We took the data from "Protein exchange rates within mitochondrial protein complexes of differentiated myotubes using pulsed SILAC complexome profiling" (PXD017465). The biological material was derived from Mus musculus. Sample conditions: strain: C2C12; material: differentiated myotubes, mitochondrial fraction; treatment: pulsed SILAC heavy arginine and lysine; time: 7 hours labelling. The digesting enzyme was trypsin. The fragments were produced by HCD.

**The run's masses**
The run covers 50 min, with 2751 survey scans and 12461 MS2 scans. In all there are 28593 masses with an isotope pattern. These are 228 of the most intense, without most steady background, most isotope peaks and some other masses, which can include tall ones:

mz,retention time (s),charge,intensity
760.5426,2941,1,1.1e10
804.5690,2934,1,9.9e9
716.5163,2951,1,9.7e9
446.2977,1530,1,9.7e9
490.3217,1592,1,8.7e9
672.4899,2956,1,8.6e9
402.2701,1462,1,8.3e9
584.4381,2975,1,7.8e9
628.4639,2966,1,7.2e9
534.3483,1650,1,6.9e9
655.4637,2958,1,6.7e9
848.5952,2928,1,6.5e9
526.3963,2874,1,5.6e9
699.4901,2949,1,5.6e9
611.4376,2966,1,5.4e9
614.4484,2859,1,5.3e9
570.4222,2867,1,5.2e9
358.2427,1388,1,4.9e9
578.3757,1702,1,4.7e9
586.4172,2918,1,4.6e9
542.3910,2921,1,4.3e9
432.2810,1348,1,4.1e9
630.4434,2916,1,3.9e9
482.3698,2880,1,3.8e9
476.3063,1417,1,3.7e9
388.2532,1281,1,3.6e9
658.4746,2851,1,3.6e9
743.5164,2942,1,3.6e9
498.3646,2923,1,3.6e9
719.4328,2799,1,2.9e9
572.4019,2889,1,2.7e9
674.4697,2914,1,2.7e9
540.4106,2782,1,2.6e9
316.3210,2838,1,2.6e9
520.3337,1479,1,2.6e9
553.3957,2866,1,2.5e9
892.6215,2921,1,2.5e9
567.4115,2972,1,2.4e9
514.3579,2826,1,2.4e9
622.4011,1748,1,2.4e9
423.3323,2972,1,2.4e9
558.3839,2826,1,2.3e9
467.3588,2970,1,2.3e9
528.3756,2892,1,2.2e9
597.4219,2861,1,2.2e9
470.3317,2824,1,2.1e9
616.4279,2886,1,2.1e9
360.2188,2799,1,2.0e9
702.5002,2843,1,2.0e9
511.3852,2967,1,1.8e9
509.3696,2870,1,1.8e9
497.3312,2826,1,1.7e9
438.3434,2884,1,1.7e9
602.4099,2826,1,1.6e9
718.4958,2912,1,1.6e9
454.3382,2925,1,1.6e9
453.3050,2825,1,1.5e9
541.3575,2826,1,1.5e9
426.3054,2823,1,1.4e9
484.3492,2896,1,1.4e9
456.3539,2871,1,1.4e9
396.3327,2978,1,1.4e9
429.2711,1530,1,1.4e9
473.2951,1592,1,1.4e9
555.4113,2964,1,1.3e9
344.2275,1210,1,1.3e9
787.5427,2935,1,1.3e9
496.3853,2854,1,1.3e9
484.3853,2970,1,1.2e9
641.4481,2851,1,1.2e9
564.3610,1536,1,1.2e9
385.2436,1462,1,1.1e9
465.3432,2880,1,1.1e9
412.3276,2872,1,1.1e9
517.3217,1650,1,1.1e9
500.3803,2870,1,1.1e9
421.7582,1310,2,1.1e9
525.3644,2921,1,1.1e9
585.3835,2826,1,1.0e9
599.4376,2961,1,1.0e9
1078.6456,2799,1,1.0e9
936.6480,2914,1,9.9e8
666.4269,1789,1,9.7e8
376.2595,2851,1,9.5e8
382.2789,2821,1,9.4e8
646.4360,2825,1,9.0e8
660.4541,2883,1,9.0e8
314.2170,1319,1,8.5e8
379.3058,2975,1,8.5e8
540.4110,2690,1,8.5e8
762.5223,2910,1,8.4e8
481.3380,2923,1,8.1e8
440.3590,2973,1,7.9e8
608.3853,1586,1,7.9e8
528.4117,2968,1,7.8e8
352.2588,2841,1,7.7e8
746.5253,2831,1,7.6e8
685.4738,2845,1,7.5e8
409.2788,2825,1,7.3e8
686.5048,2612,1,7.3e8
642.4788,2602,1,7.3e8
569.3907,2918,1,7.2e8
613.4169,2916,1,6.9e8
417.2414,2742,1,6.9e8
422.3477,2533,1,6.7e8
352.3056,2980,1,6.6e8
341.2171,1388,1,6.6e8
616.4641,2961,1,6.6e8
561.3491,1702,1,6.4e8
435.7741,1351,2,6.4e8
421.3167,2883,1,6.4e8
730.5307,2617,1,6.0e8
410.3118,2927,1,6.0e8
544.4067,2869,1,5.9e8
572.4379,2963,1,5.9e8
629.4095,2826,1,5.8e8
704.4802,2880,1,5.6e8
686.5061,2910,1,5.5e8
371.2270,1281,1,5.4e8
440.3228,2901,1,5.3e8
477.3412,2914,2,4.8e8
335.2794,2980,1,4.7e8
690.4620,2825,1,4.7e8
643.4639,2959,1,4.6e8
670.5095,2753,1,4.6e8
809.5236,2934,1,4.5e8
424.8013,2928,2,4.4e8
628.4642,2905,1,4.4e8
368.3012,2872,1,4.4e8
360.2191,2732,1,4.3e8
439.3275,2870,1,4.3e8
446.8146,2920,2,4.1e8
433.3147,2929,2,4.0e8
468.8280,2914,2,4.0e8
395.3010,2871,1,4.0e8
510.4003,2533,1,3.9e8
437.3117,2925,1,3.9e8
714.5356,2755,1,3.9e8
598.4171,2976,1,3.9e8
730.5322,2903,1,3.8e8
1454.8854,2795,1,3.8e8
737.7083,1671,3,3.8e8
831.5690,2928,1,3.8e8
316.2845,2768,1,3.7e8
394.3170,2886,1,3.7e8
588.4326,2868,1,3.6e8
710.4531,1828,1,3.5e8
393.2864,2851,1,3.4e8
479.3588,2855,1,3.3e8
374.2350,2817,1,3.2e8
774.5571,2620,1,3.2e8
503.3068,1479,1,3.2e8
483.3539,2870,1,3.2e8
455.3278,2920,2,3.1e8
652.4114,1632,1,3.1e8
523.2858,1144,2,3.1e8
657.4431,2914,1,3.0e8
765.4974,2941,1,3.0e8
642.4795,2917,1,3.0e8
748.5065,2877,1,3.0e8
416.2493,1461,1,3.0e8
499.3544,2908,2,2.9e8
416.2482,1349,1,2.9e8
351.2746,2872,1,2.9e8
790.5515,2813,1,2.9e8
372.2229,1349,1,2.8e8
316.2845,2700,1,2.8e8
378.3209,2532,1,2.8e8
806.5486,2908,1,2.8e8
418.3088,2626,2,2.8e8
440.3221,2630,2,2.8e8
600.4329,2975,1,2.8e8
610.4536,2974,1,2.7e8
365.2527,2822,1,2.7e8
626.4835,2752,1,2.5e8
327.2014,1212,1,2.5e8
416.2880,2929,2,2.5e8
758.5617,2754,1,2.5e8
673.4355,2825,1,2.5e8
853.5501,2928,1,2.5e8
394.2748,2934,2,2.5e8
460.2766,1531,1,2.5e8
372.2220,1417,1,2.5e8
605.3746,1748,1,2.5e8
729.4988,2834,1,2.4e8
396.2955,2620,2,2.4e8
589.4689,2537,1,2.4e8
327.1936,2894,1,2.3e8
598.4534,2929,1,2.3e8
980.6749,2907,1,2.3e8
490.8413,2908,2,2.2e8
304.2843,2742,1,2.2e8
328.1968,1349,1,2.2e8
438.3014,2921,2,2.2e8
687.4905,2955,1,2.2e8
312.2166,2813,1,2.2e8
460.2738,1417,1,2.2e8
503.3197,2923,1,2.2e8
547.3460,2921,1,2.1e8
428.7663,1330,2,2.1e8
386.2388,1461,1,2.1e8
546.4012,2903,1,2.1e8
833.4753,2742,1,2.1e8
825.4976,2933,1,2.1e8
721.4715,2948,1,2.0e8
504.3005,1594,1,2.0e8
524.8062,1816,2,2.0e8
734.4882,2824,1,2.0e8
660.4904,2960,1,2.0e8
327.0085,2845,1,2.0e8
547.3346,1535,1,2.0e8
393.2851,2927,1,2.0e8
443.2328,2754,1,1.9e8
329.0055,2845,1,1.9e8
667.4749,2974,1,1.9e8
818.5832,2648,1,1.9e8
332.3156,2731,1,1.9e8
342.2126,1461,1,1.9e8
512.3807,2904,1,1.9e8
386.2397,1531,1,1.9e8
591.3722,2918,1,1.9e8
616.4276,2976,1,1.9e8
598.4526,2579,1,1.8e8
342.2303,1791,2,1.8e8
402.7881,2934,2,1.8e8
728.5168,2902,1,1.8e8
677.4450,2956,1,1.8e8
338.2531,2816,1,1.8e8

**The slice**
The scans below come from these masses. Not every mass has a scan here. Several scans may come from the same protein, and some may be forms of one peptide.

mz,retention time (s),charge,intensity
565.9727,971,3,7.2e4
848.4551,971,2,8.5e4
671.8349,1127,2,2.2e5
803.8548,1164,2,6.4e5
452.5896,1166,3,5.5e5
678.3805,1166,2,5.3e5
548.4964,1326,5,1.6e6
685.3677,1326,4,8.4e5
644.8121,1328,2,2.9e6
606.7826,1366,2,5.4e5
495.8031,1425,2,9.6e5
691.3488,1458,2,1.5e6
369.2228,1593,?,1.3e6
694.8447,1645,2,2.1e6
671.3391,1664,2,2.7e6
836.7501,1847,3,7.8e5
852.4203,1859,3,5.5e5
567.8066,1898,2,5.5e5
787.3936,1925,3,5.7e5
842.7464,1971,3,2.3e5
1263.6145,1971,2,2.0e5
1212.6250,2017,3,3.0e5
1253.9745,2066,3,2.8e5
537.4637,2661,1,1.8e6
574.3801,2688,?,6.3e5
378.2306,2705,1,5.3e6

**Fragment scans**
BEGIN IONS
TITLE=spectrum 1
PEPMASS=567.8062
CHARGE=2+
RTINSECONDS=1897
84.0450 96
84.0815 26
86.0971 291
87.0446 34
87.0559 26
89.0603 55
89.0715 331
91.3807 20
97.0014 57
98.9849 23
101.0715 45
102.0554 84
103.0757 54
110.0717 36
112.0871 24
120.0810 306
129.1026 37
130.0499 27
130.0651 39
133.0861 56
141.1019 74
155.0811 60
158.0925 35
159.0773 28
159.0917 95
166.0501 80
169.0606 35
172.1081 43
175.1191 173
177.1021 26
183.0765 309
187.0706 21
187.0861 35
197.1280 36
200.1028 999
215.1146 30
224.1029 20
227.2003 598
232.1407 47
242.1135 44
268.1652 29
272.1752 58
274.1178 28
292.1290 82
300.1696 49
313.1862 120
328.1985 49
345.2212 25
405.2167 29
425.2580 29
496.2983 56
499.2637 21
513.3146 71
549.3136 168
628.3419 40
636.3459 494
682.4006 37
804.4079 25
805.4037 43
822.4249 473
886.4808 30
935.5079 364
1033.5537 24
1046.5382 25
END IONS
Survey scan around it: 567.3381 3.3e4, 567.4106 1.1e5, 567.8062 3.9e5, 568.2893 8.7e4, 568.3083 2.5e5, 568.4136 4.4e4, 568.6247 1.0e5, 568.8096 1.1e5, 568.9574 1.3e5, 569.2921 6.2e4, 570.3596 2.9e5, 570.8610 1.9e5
Fragment annotation: 175.12 y1 | 232.14 y2 | 345.22 y3 | 549.31 y5 | 636.35 y6 | 822.42 y7 | 935.51 y8 | 200.10 b2 | 313.19 b3 | 499.26 b4 | 158.09 y1-NH3 | 215.11 y2-NH3 | 328.20 y3-NH3 | 804.41 y7-H2O | 805.40 y7-NH3 | 1046.54 y9-NH3 | 183.08 b2-NH3 | 172.11 a2 | 272.18 internal-LW-CO | 274.12 internal-WS | 292.13 internal-SGF | 300.17 internal-LW | 84.05 Q-NH3 immonium | 86.10 L/I immonium | 101.07 Q immonium | 112.09 R-NH3 immonium | 120.08 F immonium | 159.09 W immonium
Peptide call: AQLWSGFLGR, 99%
From: Telomerase protein component 1 (Tep1, P97499)

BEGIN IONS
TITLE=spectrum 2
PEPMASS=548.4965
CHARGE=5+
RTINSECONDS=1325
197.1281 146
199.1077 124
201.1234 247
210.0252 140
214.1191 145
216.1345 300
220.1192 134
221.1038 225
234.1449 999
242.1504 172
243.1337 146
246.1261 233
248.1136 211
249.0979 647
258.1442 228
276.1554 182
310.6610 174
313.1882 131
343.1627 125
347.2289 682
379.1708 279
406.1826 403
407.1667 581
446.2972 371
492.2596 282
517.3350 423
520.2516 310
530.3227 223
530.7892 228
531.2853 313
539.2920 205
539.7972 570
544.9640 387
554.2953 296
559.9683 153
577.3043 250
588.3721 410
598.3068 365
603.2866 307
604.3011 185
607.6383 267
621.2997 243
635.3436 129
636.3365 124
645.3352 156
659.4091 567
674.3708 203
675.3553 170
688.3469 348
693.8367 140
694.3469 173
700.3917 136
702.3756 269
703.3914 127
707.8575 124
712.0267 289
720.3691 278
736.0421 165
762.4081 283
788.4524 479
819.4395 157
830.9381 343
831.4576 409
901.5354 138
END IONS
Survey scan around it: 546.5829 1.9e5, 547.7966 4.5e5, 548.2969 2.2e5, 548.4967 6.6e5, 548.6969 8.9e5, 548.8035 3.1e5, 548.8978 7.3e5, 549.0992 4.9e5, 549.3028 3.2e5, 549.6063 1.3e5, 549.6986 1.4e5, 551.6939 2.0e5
Fragment annotation: 234.14 y2 | 347.23 y3 | 446.30 y4 | 517.34 y5 | 588.37 y6 | 659.41 y7 | 788.45 y8 | 901.54 y9 | 531.29 y10++ | 559.97 b16+++ | 216.13 y2-H2O | 406.18 b4-H2O | 407.17 b4-NH3 | 520.25 b5-NH3 | 621.30 b6-NH3 | 310.66 b6-H2O++ | 720.37 b7-NH3 | 819.44 b8-NH3 | 635.34 b12-H2O++ | 762.41 b15-NH3++ | 830.94 b16-NH3++ | 197.13 internal-PV | 201.12 internal-TV | 214.12 internal-AAA | 242.15 internal-AAV | 243.13 internal-LE | 313.19 internal-AAAV | 343.16 internal-EAAA
Peptide call: QGTHITVVAHSRPVGHC[Carbamidomethyl]LEAAAVLSK, 90%
From: Pyruvate dehydrogenase E1 component subunit beta, mitochondrial (Pdhb, Q9D051)

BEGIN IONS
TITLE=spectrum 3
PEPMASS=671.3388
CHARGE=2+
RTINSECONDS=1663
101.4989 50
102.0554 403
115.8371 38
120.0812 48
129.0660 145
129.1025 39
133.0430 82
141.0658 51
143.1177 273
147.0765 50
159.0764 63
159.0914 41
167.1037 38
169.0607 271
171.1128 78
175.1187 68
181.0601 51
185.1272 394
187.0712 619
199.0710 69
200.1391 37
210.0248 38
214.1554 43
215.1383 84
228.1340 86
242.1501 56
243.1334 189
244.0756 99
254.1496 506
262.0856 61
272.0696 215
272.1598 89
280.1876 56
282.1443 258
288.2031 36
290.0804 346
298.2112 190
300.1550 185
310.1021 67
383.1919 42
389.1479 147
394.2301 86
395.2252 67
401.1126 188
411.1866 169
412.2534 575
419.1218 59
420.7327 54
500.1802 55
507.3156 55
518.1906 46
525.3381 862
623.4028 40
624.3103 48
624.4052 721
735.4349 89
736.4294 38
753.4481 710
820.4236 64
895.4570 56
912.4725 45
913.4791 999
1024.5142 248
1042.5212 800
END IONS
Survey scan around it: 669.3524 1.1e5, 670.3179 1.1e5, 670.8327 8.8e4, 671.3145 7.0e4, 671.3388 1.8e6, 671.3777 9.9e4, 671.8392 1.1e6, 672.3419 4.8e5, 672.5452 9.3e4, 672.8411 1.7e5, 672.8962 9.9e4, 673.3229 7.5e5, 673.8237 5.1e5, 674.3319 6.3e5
Fragment annotation: 185.13 y1 | 298.21 y2 | 412.25 y3 | 525.34 y4 | 624.41 y5 | 753.45 y6 | 913.48 y7 | 1042.52 y8 | 187.07 b2 | 300.16 b3 | 395.23 y3-NH3 | 735.43 y6-H2O | 1024.51 y8-H2O | 169.06 b2-H2O | 282.14 b3-H2O | 411.19 b4-H2O | 102.06 a1 | 159.08 a2 | 272.16 a3 | 143.12 internal-GI-CO | 171.11 internal-GI | 200.14 internal-IN-CO | 215.14 internal-IE-CO | 228.13 internal-IN | 243.13 internal-IE | 262.09 internal-EC[Carbamidomethyl]-CO | 272.07 internal-EC[Carbamidomethyl]-H2O | 290.08 internal-EC[Carbamidomethyl] | 389.15 internal-C[Carbamidomethyl]EV | 401.11 internal-EC[Carbamidomethyl]E-H2O | 419.12 internal-EC[Carbamidomethyl]E | 518.19 internal-EC[Carbamidomethyl]EV | 133.04 C(cam) immonium
Peptide call: EGIEC[Carbamidomethyl]EVINLR[Label:13C(6)15N(4)], 99%
From: Pyruvate dehydrogenase E1 component subunit beta, mitochondrial (Pdhb, Q9D051)

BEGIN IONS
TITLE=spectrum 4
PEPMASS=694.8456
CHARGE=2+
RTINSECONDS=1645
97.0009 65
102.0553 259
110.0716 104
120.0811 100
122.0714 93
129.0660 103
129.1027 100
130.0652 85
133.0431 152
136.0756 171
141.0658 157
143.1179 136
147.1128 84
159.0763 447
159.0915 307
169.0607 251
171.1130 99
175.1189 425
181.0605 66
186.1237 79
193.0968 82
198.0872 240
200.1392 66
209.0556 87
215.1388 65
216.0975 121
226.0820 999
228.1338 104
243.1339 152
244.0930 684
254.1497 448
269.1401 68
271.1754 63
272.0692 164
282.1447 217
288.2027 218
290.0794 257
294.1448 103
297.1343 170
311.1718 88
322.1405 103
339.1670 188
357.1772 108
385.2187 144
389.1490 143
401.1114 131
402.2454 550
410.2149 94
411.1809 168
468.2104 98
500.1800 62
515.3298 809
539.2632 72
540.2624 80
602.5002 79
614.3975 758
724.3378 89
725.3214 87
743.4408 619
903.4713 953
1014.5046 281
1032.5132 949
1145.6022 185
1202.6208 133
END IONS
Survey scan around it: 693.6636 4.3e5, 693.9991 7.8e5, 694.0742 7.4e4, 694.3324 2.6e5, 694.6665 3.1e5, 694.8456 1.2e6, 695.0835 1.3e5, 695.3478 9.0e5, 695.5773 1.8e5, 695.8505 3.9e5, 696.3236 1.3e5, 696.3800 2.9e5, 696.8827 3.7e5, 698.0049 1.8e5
Fragment annotation: 175.12 y1 | 288.20 y2 | 402.25 y3 | 515.33 y4 | 614.40 y5 | 743.44 y6 | 903.47 y7 | 1032.51 y8 | 1145.60 y9 | 1202.62 y10 | 244.09 b2 | 357.18 b3 | 271.18 y2-NH3 | 385.22 y3-NH3 | 1014.50 y8-H2O | 226.08 b2-H2O | 339.17 b3-H2O | 468.21 b4-H2O | 159.08 a1 | 216.10 a2 | 143.12 internal-GI-CO | 171.11 internal-GI | 200.14 internal-IN-CO | 215.14 internal-IE-CO | 228.13 internal-IN | 243.13 internal-IE | 272.07 internal-EC[Carbamidomethyl]-H2O | 290.08 internal-EC[Carbamidomethyl] | 389.15 internal-C[Carbamidomethyl]EV | 102.06 E immonium | 133.04 C(cam) immonium
Peptide call: E[Carbamidomethyl]GIEC[Carbamidomethyl]EVINLR, 80%; or [Carbamidomethyl]-EGIEC[Carbamidomethyl]EVINLR, 10%
From: Pyruvate dehydrogenase E1 component subunit beta, mitochondrial (Pdhb, Q9D051)

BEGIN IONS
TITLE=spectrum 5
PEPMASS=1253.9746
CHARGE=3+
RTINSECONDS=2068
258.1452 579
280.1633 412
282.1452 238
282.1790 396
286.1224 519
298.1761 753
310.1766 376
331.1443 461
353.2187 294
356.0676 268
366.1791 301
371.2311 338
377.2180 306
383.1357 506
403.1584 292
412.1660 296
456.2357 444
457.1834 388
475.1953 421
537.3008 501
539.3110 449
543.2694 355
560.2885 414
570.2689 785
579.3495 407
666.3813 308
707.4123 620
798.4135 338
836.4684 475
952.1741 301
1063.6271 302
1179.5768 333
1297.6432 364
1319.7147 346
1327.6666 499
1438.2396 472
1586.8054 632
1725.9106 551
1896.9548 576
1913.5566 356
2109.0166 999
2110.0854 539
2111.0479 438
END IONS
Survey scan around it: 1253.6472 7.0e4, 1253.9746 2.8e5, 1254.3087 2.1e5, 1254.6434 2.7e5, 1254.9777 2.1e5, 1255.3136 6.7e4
Fragment annotation: 310.18 y2 | 537.30 y4 | 707.41 y6 | 1327.67 y11 | 1896.95 y17 | 2109.02 y19 | 1297.64 y24++ | 1438.24 y27++ | 1586.81 y30++ | 331.14 b3 | 475.20 b5 | 798.41 b8 | 457.18 b5-H2O | 570.27 b6-H2O | 258.15 internal-LGS | 298.18 internal-SLP | 371.23 internal-LGSL | 579.35 internal-PLSPAL
Peptide call: GC[Carbamidomethyl]LGSLPLSPALSVALN[Deamidated]PDGDQVAVGYREDGINIYK, 85%
From: Telomerase protein component 1 (Tep1, P97499)

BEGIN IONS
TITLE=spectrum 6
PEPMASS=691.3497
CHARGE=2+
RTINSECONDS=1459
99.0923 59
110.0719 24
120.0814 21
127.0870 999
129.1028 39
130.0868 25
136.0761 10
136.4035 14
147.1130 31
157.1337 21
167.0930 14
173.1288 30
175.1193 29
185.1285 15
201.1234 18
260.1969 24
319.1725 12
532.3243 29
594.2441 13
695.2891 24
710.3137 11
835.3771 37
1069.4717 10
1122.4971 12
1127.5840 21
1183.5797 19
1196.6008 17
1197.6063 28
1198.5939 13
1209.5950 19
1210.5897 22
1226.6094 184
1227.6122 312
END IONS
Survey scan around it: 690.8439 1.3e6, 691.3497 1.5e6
Fragment annotation: 147.11 y1 | 260.20 y2 | 710.31 b6 | 1122.50 b10 | 129.10 y1-H2O | 130.09 y1-NH3 | 110.07 H immonium
Peptide call: [Carbamidomethyl]-SDEIHASLPDLK, 20%; or SDEIH[Carbamidomethyl]ASLPDLK, 5%; or SD[Carbamidomethyl]EIHASLPDLK, 5%; or SDE[Carbamidomethyl]IHASLPDLK, 5%
From: MICOS complex subunit Mic27 (Apool, Q78IK4), if the peptide is right

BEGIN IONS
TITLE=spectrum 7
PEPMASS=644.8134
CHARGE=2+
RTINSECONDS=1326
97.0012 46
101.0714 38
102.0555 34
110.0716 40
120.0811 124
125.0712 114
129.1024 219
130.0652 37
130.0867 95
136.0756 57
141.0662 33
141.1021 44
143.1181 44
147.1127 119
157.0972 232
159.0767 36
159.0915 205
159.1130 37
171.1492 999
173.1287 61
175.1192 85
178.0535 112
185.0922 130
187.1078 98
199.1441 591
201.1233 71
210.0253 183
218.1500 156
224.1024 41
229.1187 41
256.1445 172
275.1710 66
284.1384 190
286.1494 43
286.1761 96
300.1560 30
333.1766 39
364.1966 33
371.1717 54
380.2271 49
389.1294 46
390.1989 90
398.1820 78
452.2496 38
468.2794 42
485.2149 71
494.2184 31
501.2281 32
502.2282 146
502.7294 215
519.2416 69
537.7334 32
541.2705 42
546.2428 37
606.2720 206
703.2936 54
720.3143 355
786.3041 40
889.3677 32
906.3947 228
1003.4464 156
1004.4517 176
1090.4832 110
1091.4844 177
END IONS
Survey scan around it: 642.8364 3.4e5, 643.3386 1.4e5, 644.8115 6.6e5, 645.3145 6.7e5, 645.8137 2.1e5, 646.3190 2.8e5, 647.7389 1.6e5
Fragment annotation: 147.11 y1 | 218.15 y2 | 390.20 y3 | 519.24 y4 | 606.27 y5 | 720.31 y6 | 906.39 y7 | 1003.45 y8 | 502.23 y8++ | 1090.48 y9 | 199.14 b2 | 286.18 b3 | 129.10 y1-H2O | 130.09 y1-NH3 | 201.12 y2-NH3 | 501.23 y4-H2O | 703.29 y6-NH3 | 889.37 y7-NH3 | 171.15 a2 | 157.10 internal-SP-CO | 159.11 internal-VS-CO | 185.09 internal-SP | 187.11 internal-VS | 256.14 internal-PW-CO | 284.14 internal-PW | 371.17 internal-SPW | 389.13 internal-SED[Carbamidomethyl] | 398.18 internal-PWN | 485.21 internal-SPWN | 786.30 internal-PWNSED[Carbamidomethyl] | 102.06 E immonium | 159.09 W immonium | 1004.45 y8 M+1
Peptide call: VVSPWNSED[Carbamidomethyl]AK, 55%; or VVSPWNSE[Carbamidomethyl]DAK, 20%
From: Pyruvate dehydrogenase E1 component subunit beta, mitochondrial (Pdhb, Q9D051), if the peptide is right

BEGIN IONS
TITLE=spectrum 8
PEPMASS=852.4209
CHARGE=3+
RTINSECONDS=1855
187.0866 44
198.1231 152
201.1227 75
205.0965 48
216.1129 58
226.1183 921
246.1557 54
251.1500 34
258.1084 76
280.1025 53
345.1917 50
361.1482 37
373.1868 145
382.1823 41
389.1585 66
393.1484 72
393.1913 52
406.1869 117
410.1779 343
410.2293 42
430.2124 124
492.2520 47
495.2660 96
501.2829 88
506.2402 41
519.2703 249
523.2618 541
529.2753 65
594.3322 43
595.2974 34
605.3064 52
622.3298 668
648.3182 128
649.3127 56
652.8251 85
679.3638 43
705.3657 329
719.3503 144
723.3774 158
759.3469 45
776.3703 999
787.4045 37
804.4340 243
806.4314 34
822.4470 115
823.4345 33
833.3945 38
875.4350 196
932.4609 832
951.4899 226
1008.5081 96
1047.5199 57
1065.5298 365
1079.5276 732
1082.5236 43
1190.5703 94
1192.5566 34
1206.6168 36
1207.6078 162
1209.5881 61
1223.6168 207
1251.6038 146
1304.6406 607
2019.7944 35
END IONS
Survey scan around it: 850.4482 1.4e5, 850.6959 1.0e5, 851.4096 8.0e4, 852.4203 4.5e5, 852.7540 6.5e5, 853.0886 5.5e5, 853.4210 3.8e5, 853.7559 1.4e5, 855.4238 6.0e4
Fragment annotation: 246.16 y2 | 406.19 y3 | 519.27 y4 | 648.32 y5 | 719.35 y6 | 776.37 y7 | 875.44 y8 | 932.46 y9 | 1079.53 y10 | 1304.64 y12 | 652.83 y12++ | 410.18 b3 | 523.26 b4 | 622.33 b5 | 723.38 b6 | 822.45 b7 | 951.49 b8 | 1008.51 b9 | 1065.53 b10 | 1251.60 b11 | 389.16 y3-NH3 | 759.35 y7-NH3 | 1190.57 y11-NH3 | 595.30 y11-H2O++ | 393.15 b3-NH3 | 506.24 b4-NH3 | 605.31 b5-NH3 | 705.37 b6-H2O | 804.43 b7-H2O | 1047.52 b10-H2O | 382.18 a3 | 495.27 a4 | 594.33 a5 | 1223.62 a11 | 198.12 internal-PQ-CO | 201.12 internal-VT | 205.10 internal-FG | 226.12 internal-PQ | 251.15 internal-HL | 258.11 internal-GAE | 373.19 internal-PQF | 529.28 internal-PQFGV
Peptide call: [Carbamidomethyl]-TNHLVTVEGGWPQFGVGAEIC[Carbamidomethyl]AR, 60%; or TNH[Carbamidomethyl]LVTVEGGWPQFGVGAEIC[Carbamidomethyl]AR, 15%
From: Pyruvate dehydrogenase E1 component subunit beta, mitochondrial (Pdhb, Q9D051), if the peptide is right

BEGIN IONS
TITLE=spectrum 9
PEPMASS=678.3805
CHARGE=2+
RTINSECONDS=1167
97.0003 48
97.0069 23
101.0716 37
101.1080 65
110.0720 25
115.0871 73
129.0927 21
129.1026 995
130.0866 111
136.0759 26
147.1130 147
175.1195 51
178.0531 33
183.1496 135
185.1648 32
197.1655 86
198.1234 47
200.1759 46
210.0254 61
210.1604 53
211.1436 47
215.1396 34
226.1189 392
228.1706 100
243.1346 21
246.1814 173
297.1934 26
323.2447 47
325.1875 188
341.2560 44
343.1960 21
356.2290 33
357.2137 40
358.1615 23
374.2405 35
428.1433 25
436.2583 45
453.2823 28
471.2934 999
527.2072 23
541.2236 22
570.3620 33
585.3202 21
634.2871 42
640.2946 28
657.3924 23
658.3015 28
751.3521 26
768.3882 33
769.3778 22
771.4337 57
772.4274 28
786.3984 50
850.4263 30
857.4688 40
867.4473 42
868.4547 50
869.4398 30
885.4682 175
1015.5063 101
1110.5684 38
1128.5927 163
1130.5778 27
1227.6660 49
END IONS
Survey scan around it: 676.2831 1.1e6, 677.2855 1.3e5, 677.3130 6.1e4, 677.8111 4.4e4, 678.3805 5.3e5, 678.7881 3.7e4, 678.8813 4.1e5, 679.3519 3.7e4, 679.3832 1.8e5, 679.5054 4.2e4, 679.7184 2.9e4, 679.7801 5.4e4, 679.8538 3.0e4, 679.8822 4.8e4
Fragment annotation: 147.11 y1 | 246.18 y2 | 374.24 y3 | 471.29 y4 | 570.36 y5 | 657.39 y6 | 771.43 y7 | 1015.51 y9 | 1128.59 y10 | 1227.67 y11 | 228.17 b2 | 341.26 b3 | 585.32 b5 | 786.40 b7 | 885.47 b8 | 129.10 y1-H2O | 130.09 y1-NH3 | 356.23 y3-H2O | 357.21 y3-NH3 | 453.28 y4-H2O | 869.44 y8-NH3 | 210.16 b2-H2O | 211.14 b2-NH3 | 323.24 b3-H2O | 768.39 b7-H2O | 769.38 b7-NH3 | 101.11 a1 | 200.18 a2 | 857.47 a8 | 198.12 internal-PQ-CO | 215.14 internal-LE-CO | 226.12 internal-PQ | 243.13 internal-LE | 325.19 internal-VPQ | 358.16 internal-LED | 101.07 Q immonium
Peptide call: KVLEDNSVPQVK, 99%
From: Pyruvate dehydrogenase E1 component subunit beta, mitochondrial (Pdhb, Q9D051)

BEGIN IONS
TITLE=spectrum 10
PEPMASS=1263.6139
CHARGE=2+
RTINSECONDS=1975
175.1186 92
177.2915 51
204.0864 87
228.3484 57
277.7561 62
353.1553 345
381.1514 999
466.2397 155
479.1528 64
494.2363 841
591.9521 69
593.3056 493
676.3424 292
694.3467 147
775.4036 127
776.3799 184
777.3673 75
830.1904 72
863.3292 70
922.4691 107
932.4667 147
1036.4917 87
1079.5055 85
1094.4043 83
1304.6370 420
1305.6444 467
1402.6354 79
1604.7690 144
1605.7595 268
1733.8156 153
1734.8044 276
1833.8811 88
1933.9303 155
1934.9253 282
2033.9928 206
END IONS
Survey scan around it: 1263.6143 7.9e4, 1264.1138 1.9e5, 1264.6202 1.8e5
Fragment annotation: 175.12 y1 | 776.38 y7 | 932.47 y9 | 1304.64 y12 | 1604.77 y15 | 1733.82 y16 | 1933.93 y18 | 381.15 b3 | 494.24 b4 | 593.31 b5 | 694.35 b6 | 922.47 b8 | 1036.49 b10 | 676.34 b6-H2O | 775.40 b7-H2O | 353.16 a3 | 466.24 a4 | 1305.64 y12 M+1 | 1605.76 y15 M+1 | 1734.80 y16 M+1 | 1934.93 y18 M+1
Peptide call: [Formyl]-TNHLVTVEGGWPQFGVGAEIC[Carbamidomethyl]AR, 90%
From: Pyruvate dehydrogenase E1 component subunit beta, mitochondrial (Pdhb, Q9D051)

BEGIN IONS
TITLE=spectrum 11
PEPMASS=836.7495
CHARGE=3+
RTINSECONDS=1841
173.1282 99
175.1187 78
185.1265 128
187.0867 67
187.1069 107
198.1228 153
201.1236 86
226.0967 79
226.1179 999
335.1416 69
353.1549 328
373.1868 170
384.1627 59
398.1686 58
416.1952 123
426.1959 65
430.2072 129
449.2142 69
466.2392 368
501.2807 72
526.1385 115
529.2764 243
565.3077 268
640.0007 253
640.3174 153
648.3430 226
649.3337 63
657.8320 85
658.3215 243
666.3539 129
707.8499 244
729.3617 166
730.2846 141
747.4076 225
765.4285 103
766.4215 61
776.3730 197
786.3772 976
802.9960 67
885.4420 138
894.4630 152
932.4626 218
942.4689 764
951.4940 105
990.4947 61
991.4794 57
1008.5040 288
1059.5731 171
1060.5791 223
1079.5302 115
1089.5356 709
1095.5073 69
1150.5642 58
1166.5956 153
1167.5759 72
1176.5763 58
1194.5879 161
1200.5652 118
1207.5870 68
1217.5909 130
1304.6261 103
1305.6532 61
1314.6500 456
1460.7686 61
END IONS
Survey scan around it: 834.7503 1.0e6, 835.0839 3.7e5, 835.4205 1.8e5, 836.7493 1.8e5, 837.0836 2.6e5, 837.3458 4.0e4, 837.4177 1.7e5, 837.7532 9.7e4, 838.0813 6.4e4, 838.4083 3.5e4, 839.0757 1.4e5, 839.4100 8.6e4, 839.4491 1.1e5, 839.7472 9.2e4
Fragment annotation: 185.13 y1 | 416.20 y3 | 529.28 y4 | 658.32 y5 | 729.36 y6 | 786.38 y7 | 885.44 y8 | 942.47 y9 | 1089.54 y10 | 1217.59 y11 | 1314.65 y12 | 657.83 y12++ | 353.15 b3 | 466.24 b4 | 565.31 b5 | 666.35 b6 | 765.43 b7 | 894.46 b8 | 951.49 b9 | 1008.50 b10 | 1194.59 b11 | 990.49 b19++ | 640.32 y5-H2O | 1200.57 y11-NH3 | 335.14 b3-H2O | 449.21 b4-NH3 | 648.34 b6-H2O | 649.33 b6-NH3 | 747.41 b7-H2O | 991.48 b10-NH3 | 1176.58 b11-H2O | 1166.60 a11 | 173.13 internal-VT-CO | 198.12 internal-PQ-CO | 201.12 internal-VT | 226.12 internal-PQ | 373.19 internal-PQF | 430.21 internal-PQFG
Peptide call: TNHLVTVEGGWPQFGVGAEIC[Carbamidomethyl]AR[Label:13C(6)15N(4)], 99%
From: Pyruvate dehydrogenase E1 component subunit beta, mitochondrial (Pdhb, Q9D051)

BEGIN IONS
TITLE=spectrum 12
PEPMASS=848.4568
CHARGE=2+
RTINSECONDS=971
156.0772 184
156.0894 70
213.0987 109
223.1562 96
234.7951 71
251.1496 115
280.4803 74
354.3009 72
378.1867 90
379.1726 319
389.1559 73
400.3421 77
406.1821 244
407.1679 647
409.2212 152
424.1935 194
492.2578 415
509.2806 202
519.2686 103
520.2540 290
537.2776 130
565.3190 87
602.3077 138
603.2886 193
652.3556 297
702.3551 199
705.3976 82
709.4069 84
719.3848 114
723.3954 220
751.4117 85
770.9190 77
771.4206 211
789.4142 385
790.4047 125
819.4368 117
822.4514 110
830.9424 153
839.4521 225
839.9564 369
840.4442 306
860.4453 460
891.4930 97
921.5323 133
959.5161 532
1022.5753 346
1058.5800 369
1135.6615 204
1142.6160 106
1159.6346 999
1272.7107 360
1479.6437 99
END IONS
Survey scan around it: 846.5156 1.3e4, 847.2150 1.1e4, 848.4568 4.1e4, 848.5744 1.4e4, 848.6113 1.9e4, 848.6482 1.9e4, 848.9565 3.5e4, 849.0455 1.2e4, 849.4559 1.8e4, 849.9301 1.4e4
Fragment annotation: 156.08 y1 | 213.10 y2 | 409.22 y4 | 565.32 y5 | 652.36 y6 | 789.41 y7 | 860.45 y8 | 959.52 y9 | 1058.58 y10 | 1159.63 y11 | 1272.71 y12 | 705.40 y13++ | 424.19 b4 | 537.28 b5 | 770.92 b15++ | 1142.62 y11-NH3 | 406.18 b4-H2O | 407.17 b4-NH3 | 519.27 b5-H2O | 520.25 b5-NH3 | 719.38 b7-H2O | 819.44 b8-NH3 | 509.28 a5 | 839.45 parent-H2O++ | 839.96 parent-NH3++ | 223.16 internal-HI-CO | 251.15 internal-HI
Peptide call: QGTHITVVAHSRPVGH, 99%
From: Pyruvate dehydrogenase E1 component subunit beta, mitochondrial (Pdhb, Q9D051)

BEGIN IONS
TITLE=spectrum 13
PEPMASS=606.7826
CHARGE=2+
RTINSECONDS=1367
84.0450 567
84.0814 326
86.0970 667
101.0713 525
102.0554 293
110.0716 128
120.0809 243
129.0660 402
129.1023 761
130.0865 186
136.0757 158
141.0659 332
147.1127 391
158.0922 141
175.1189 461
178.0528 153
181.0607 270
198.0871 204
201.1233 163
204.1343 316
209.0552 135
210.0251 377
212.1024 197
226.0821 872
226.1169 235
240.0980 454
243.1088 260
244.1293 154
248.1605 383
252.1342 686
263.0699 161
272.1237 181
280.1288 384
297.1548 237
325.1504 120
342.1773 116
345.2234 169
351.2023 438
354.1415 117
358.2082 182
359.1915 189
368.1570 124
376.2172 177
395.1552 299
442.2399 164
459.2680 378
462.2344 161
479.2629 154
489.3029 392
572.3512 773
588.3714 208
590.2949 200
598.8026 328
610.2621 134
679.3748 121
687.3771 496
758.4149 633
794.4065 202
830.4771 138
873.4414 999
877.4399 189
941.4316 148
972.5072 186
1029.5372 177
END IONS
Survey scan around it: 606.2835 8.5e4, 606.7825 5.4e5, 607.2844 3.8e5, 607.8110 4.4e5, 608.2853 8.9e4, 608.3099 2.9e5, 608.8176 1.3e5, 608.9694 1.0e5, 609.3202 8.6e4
Fragment annotation: 147.11 y1 | 204.13 y2 | 351.20 y3 | 479.26 y4 | 679.37 y6 | 794.41 y7 | 941.43 y8 | 272.12 b3 | 129.10 y1-H2O | 130.09 y1-NH3 | 462.23 y4-NH3 | 877.44 y8-CH4SO | 244.13 a3 | 84.05 Q-NH3 immonium | 84.08 K-NH3 immonium | 101.07 Q immonium | 120.08 F immonium
Peptide call: N[Deamidated]GVM[Oxidation]DTVQFGK, 85%
From: MICOS complex subunit Mic27 (Apool, Q78IK4)

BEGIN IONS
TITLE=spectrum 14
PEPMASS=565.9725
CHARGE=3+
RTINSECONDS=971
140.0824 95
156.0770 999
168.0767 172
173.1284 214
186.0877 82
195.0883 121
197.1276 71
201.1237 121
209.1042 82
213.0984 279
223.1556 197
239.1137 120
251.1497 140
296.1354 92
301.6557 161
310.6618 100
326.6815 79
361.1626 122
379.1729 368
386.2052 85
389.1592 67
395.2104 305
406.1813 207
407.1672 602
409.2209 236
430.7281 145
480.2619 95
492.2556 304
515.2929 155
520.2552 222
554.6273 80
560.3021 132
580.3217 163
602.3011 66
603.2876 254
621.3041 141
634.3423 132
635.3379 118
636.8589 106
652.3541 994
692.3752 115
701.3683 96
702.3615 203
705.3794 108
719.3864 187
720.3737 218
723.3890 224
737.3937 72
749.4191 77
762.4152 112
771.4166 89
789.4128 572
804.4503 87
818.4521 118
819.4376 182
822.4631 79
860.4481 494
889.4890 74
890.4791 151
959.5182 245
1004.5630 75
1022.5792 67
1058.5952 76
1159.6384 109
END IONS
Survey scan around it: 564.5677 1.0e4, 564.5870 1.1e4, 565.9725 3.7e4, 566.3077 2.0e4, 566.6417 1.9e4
Same neutral mass as scan 12, in a different charge state and at about the same time. Recurring here: that scan's y2, y4, y6, y7, y8, y9, y10 and y11.
Fragment annotation: 156.08 y1 | 213.10 y2 | 409.22 y4 | 652.35 y6 | 326.68 y6++ | 789.41 y7 | 395.21 y7++ | 860.45 y8 | 430.73 y8++ | 959.52 y9 | 480.26 y9++ | 1058.60 y10 | 1159.64 y11 | 580.32 y11++ | 636.86 y12++ | 186.09 b2 | 737.39 b7 | 195.09 y2-H2O | 634.34 y6-H2O | 386.21 y7-H2O++ | 168.08 b2-H2O | 406.18 b4-H2O | 407.17 b4-NH3 | 520.26 b5-NH3 | 621.30 b6-NH3 | 310.66 b6-H2O++ | 719.39 b7-H2O | 720.37 b7-NH3 | 818.45 b8-H2O | 819.44 b8-NH3 | 889.49 b9-H2O | 890.48 b9-NH3 | 762.42 b15-NH3++ | 560.30 parent-NH3+++ | 173.13 internal-TV-CO | 197.13 internal-PV | 201.12 internal-TV | 209.10 internal-AH | 223.16 internal-HI-CO | 239.11 internal-TH | 251.15 internal-HI | 296.14 internal-GTH
Peptide call: QGTHITVVAHSRPVGH, 99%
From: Pyruvate dehydrogenase E1 component subunit beta, mitochondrial (Pdhb, Q9D051)

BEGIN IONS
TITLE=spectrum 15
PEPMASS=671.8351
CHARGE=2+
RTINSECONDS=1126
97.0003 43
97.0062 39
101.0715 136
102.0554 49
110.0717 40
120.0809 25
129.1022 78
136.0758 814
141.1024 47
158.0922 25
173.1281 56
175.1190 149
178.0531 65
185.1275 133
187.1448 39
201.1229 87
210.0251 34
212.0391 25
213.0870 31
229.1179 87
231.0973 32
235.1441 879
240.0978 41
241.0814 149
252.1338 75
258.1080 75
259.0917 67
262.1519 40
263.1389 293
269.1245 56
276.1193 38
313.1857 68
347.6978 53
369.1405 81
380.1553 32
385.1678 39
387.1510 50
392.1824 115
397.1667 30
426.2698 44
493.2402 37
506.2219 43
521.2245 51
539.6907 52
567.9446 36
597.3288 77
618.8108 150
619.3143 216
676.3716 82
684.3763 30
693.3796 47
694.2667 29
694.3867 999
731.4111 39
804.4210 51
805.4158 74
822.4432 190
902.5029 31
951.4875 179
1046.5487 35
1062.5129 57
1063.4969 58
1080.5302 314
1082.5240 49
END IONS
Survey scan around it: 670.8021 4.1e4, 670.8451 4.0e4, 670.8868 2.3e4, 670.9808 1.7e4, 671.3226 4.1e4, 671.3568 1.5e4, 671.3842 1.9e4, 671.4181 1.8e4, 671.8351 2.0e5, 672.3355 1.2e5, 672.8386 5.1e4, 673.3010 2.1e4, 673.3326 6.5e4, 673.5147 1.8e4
Fragment annotation: 185.13 y1 | 313.19 y2 | 426.27 y3 | 597.33 y5 | 694.39 y6 | 347.70 y6++ | 822.44 y7 | 951.49 y8 | 1080.53 y9 | 263.14 b2 | 392.18 b3 | 521.22 b4 | 805.42 y7-NH3 | 1062.51 y9-H2O | 1063.50 y9-NH3 | 235.14 a2 | 201.12 internal-VE-CO | 229.12 internal-VE | 231.10 internal-EE-CO | 240.10 internal-EQ-H2O | 241.08 internal-EE-H2O | 258.11 internal-EQ | 259.09 internal-EE | 269.12 internal-PGN | 369.14 internal-EEQ-H2O | 387.15 internal-EEQ | 101.07 Q immonium | 102.06 E immonium | 136.08 Y immonium
Peptide call: YVEEQPGNLQR[Label:13C(6)15N(4)], 99%
From: MICOS complex subunit Mic27 (Apool, Q78IK4)

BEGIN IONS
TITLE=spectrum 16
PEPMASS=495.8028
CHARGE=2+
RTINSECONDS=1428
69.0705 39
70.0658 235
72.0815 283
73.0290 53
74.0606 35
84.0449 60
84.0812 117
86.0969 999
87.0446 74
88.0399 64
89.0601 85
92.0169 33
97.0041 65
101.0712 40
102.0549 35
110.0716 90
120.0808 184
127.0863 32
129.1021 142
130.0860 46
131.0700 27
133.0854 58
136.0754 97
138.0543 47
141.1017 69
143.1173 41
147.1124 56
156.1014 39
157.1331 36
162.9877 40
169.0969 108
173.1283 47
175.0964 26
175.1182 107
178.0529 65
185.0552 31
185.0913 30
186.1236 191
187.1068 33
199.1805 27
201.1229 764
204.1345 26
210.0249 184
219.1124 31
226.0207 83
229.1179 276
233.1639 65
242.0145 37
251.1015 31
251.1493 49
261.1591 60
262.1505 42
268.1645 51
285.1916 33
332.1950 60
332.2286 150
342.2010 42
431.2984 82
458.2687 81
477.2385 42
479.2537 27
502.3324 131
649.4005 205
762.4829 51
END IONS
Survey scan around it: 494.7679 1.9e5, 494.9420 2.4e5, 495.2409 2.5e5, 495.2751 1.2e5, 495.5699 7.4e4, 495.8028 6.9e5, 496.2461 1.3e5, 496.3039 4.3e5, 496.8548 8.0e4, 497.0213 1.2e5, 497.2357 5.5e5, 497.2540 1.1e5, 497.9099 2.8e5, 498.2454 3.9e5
Fragment annotation: 147.11 y1 | 332.23 y2 | 431.30 y3 | 502.33 y4 | 649.40 y5 | 762.48 y6 | 229.12 b2 | 342.20 b3 | 129.10 y1-H2O | 130.09 y1-NH3 | 88.04 a1 | 201.12 a2 | 219.11 internal-FA | 233.16 internal-IF-CO | 261.16 internal-IF | 285.19 internal-VK[Carbamidomethyl] | 332.20 internal-IFA | 72.08 V immonium | 84.08 K-NH3 immonium | 86.10 L/I immonium | 120.08 F immonium
Peptide call: DIIFAVK[Carbamidomethyl]K, 75%
From: Pyruvate dehydrogenase E1 component subunit beta, mitochondrial (Pdhb, Q9D051), if the peptide is right

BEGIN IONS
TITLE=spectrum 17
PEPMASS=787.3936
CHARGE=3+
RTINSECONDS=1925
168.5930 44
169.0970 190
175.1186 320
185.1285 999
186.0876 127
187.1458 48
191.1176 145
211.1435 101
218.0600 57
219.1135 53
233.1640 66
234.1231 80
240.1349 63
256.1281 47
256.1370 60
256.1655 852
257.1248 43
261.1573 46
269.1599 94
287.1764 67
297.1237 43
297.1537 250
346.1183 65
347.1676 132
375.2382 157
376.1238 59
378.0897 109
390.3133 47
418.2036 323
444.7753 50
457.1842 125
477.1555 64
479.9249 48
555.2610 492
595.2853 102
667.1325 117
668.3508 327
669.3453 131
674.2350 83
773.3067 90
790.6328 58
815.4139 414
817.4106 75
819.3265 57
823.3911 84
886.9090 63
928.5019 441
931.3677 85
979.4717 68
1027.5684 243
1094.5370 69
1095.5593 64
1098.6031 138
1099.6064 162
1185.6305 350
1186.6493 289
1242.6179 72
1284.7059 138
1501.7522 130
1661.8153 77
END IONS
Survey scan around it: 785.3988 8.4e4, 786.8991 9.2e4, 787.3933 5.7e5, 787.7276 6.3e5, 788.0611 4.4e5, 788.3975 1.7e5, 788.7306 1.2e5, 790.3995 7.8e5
Fragment annotation: 175.12 y1 | 347.17 y3 | 418.20 y4 | 555.26 y5 | 668.35 y6 | 815.41 y7 | 928.50 y8 | 1027.57 y9 | 1098.60 y10 | 1185.63 y11 | 1284.71 y12 | 1501.75 y14 | 979.47 y18++ | 185.13 b2 | 256.17 b3 | 886.91 y16-NH3++ | 169.10 internal-PA | 191.12 internal-AF-CO | 218.06 internal-C[Carbamidomethyl]G | 219.11 internal-AF | 233.16 internal-LF-CO | 261.16 internal-LF | 297.15 internal-PAQ | 346.12 internal-QC[Carbamidomethyl]G | 378.09 internal-C[Carbamidomethyl]GC[Carbamidomethyl] | 457.18 internal-PAQC[Carbamidomethyl] | 477.16 internal-C[Carbamidomethyl]GC[Carbamidomethyl]V | 674.24 internal-PAQC[Carbamidomethyl]GC[Carbamidomethyl] | 1099.61 y10 M+1
Peptide call: LAAFPAQC[Carbamidomethyl]GC[Carbamidomethyl]VSAVLFLHAGDR, 99%
From: Telomerase protein component 1 (Tep1, P97499)

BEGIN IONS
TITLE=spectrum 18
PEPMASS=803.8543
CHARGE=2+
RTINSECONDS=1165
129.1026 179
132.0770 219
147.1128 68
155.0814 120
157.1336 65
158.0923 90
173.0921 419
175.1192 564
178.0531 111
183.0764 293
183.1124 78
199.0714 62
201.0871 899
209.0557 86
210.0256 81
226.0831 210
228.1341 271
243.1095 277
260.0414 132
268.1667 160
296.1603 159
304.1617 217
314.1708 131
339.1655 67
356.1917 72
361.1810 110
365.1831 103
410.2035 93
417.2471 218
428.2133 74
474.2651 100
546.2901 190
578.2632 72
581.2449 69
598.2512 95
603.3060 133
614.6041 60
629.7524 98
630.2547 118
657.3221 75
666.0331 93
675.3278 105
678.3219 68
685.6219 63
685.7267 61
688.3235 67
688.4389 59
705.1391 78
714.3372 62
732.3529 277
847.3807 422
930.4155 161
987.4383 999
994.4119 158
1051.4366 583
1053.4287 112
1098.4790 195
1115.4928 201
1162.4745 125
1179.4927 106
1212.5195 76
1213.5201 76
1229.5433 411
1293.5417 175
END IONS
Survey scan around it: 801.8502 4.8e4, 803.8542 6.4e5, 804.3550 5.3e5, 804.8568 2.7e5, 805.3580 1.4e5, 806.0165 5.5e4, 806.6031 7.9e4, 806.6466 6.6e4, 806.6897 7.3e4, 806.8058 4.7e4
Fragment annotation: 175.12 y1 | 304.16 y2 | 417.25 y3 | 546.29 y4 | 732.35 y5 | 847.38 y6 | 994.41 y7 | 1051.44 y8 | 1179.49 y9 | 1293.54 y10 | 201.09 b2 | 314.17 b3 | 428.21 b4 | 158.09 y1-NH3 | 714.34 y5-H2O | 930.42 y7-CH4SO | 987.44 y8-CH4SO | 1115.49 y9-CH4SO | 1162.47 y9-NH3 | 581.24 y9-H2O++ | 1229.54 y10-CH4SO | 183.08 b2-H2O | 296.16 b3-H2O | 410.20 b4-H2O | 173.09 a2 | 228.13 internal-IN | 243.11 internal-NQ | 356.19 internal-INQ
Peptide call: EAINQGM[Oxidation]DE[Carbamidomethyl]ELER, 35%; or EAINQGM[Oxidation]DEE[Carbamidomethyl]LER, 20%; or EAINQGM[Oxidation]D[Carbamidomethyl]EELER, 15%
From: Pyruvate dehydrogenase E1 component subunit beta, mitochondrial (Pdhb, Q9D051), if the peptide is right

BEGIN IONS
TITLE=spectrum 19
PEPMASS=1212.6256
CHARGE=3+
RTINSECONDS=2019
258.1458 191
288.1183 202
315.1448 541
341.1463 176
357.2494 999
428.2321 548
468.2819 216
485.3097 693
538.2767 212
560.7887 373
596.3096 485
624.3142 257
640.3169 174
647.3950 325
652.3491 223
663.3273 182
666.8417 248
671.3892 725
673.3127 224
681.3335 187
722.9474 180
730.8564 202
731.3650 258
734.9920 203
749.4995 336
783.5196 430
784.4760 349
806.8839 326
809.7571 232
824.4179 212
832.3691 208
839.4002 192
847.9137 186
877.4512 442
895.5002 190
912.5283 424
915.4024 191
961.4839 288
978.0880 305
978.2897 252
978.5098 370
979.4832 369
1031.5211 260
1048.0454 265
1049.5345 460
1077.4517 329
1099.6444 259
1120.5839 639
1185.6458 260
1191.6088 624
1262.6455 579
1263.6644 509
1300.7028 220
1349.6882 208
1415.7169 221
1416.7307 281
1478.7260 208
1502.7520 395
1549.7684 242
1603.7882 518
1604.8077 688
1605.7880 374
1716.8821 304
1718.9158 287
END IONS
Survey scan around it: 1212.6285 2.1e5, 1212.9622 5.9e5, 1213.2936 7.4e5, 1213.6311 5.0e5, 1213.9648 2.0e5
Fragment annotation: 357.25 y3 | 485.31 y4 | 671.39 y5 | 784.48 y6 | 912.53 y7 | 1185.65 y10 | 1300.70 y11 | 1415.72 y12 | 1502.75 y13 | 1603.79 y14 | 1716.88 y15 | 624.31 b6 | 681.33 b7 | 877.45 b9 | 978.51 b10 | 1049.53 b11 | 1120.58 b12 | 560.79 b12++ | 1191.61 b13 | 596.31 b13++ | 1262.65 b14 | 1349.69 b15 | 1478.73 b16 | 1549.77 b17 | 468.28 y4-NH3 | 895.50 y7-NH3 | 663.33 b7-H2O | 961.48 b10-NH3 | 1031.52 b11-H2O | 666.84 b15-NH3++ | 730.86 b16-H2O++ | 731.37 b16-NH3++ | 258.15 internal-SGL | 288.12 internal-ASE | 315.14 internal-WQ | 428.23 internal-QLW | 1416.73 y12 M+1
Peptide call: TLQGHSGPVTAAAASEASGLLLTSDDSSVQLWQIPK, 98%
From: Telomerase protein component 1 (Tep1, P97499)

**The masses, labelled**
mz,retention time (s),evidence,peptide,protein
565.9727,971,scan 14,QGTHITVVAHSRPVGH,Pdhb
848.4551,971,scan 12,QGTHITVVAHSRPVGH,Pdhb
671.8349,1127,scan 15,YVEEQPGNLQR[Label:13C(6)15N(4)],Apool
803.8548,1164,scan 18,EAINQGM[Oxidation]DE[Carbamidomethyl]ELER (only a guess),"Pdhb, if the peptide is right"
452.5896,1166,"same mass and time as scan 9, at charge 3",KVLEDNSVPQVK,Pdhb
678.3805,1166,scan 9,KVLEDNSVPQVK,Pdhb
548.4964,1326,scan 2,QGTHITVVAHSRPVGHC[Carbamidomethyl]LEAAAVLSK,Pdhb
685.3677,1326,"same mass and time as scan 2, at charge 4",QGTHITVVAHSRPVGHC[Carbamidomethyl]LEAAAVLSK,Pdhb
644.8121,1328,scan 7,VVSPWNSED[Carbamidomethyl]AK (uncertain),"Pdhb, if the peptide is right"
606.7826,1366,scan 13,N[Deamidated]GVM[Oxidation]DTVQFGK,Apool
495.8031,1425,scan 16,DIIFAVK[Carbamidomethyl]K (uncertain),"Pdhb, if the peptide is right"
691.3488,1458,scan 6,[Carbamidomethyl]-SDEIHASLPDLK (only a guess),"Apool, if the peptide is right"
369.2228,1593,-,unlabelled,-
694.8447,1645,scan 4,E[Carbamidomethyl]GIEC[Carbamidomethyl]EVINLR (site uncertain),Pdhb
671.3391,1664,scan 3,EGIEC[Carbamidomethyl]EVINLR[Label:13C(6)15N(4)],Pdhb
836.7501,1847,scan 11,TNHLVTVEGGWPQFGVGAEIC[Carbamidomethyl]AR[Label:13C(6)15N(4)],Pdhb
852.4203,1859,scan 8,[Carbamidomethyl]-TNHLVTVEGGWPQFGVGAEIC[Carbamidomethyl]AR (uncertain),"Pdhb, if the peptide is right"
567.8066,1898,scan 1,AQLWSGFLGR,Tep1
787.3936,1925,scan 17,LAAFPAQC[Carbamidomethyl]GC[Carbamidomethyl]VSAVLFLHAGDR,Tep1
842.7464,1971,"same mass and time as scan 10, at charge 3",[Formyl]-TNHLVTVEGGWPQFGVGAEIC[Carbamidomethyl]AR,Pdhb
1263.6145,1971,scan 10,[Formyl]-TNHLVTVEGGWPQFGVGAEIC[Carbamidomethyl]AR,Pdhb
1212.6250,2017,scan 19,TLQGHSGPVTAAAASEASGLLLTSDDSSVQLWQIPK,Tep1
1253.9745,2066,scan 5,GC[Carbamidomethyl]LGSLPLSPALSVALN[Deamidated]PDGDQVAVGYREDGINIYK,Tep1
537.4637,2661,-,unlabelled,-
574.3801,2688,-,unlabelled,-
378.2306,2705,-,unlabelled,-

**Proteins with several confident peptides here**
- Scans 1, 5, 17 and 19: 4 peptides of Telomerase protein component 1 (Tep1, P97499). These scans cover residues 1884-1905, 1915-1924, 1927-1962 and 2241-2276 of its 2629 residues.
- Scans 2, 3, 4, 9, 10, 11, 12 and 14: 5 peptides of Pyruvate dehydrogenase E1 component subunit beta, mitochondrial (Pdhb, Q9D051). These scans cover residues 233-269, 286-308 and 336-347 of its 359 residues. Scans 7, 8, 16 and 18 may belong here too.
- Scans 13 and 15: 2 peptides of MICOS complex subunit Mic27 (Apool, Q78IK4). These scans cover residues 53-63 and 88-98 of its 265 residues. Scan 6 may belong here too.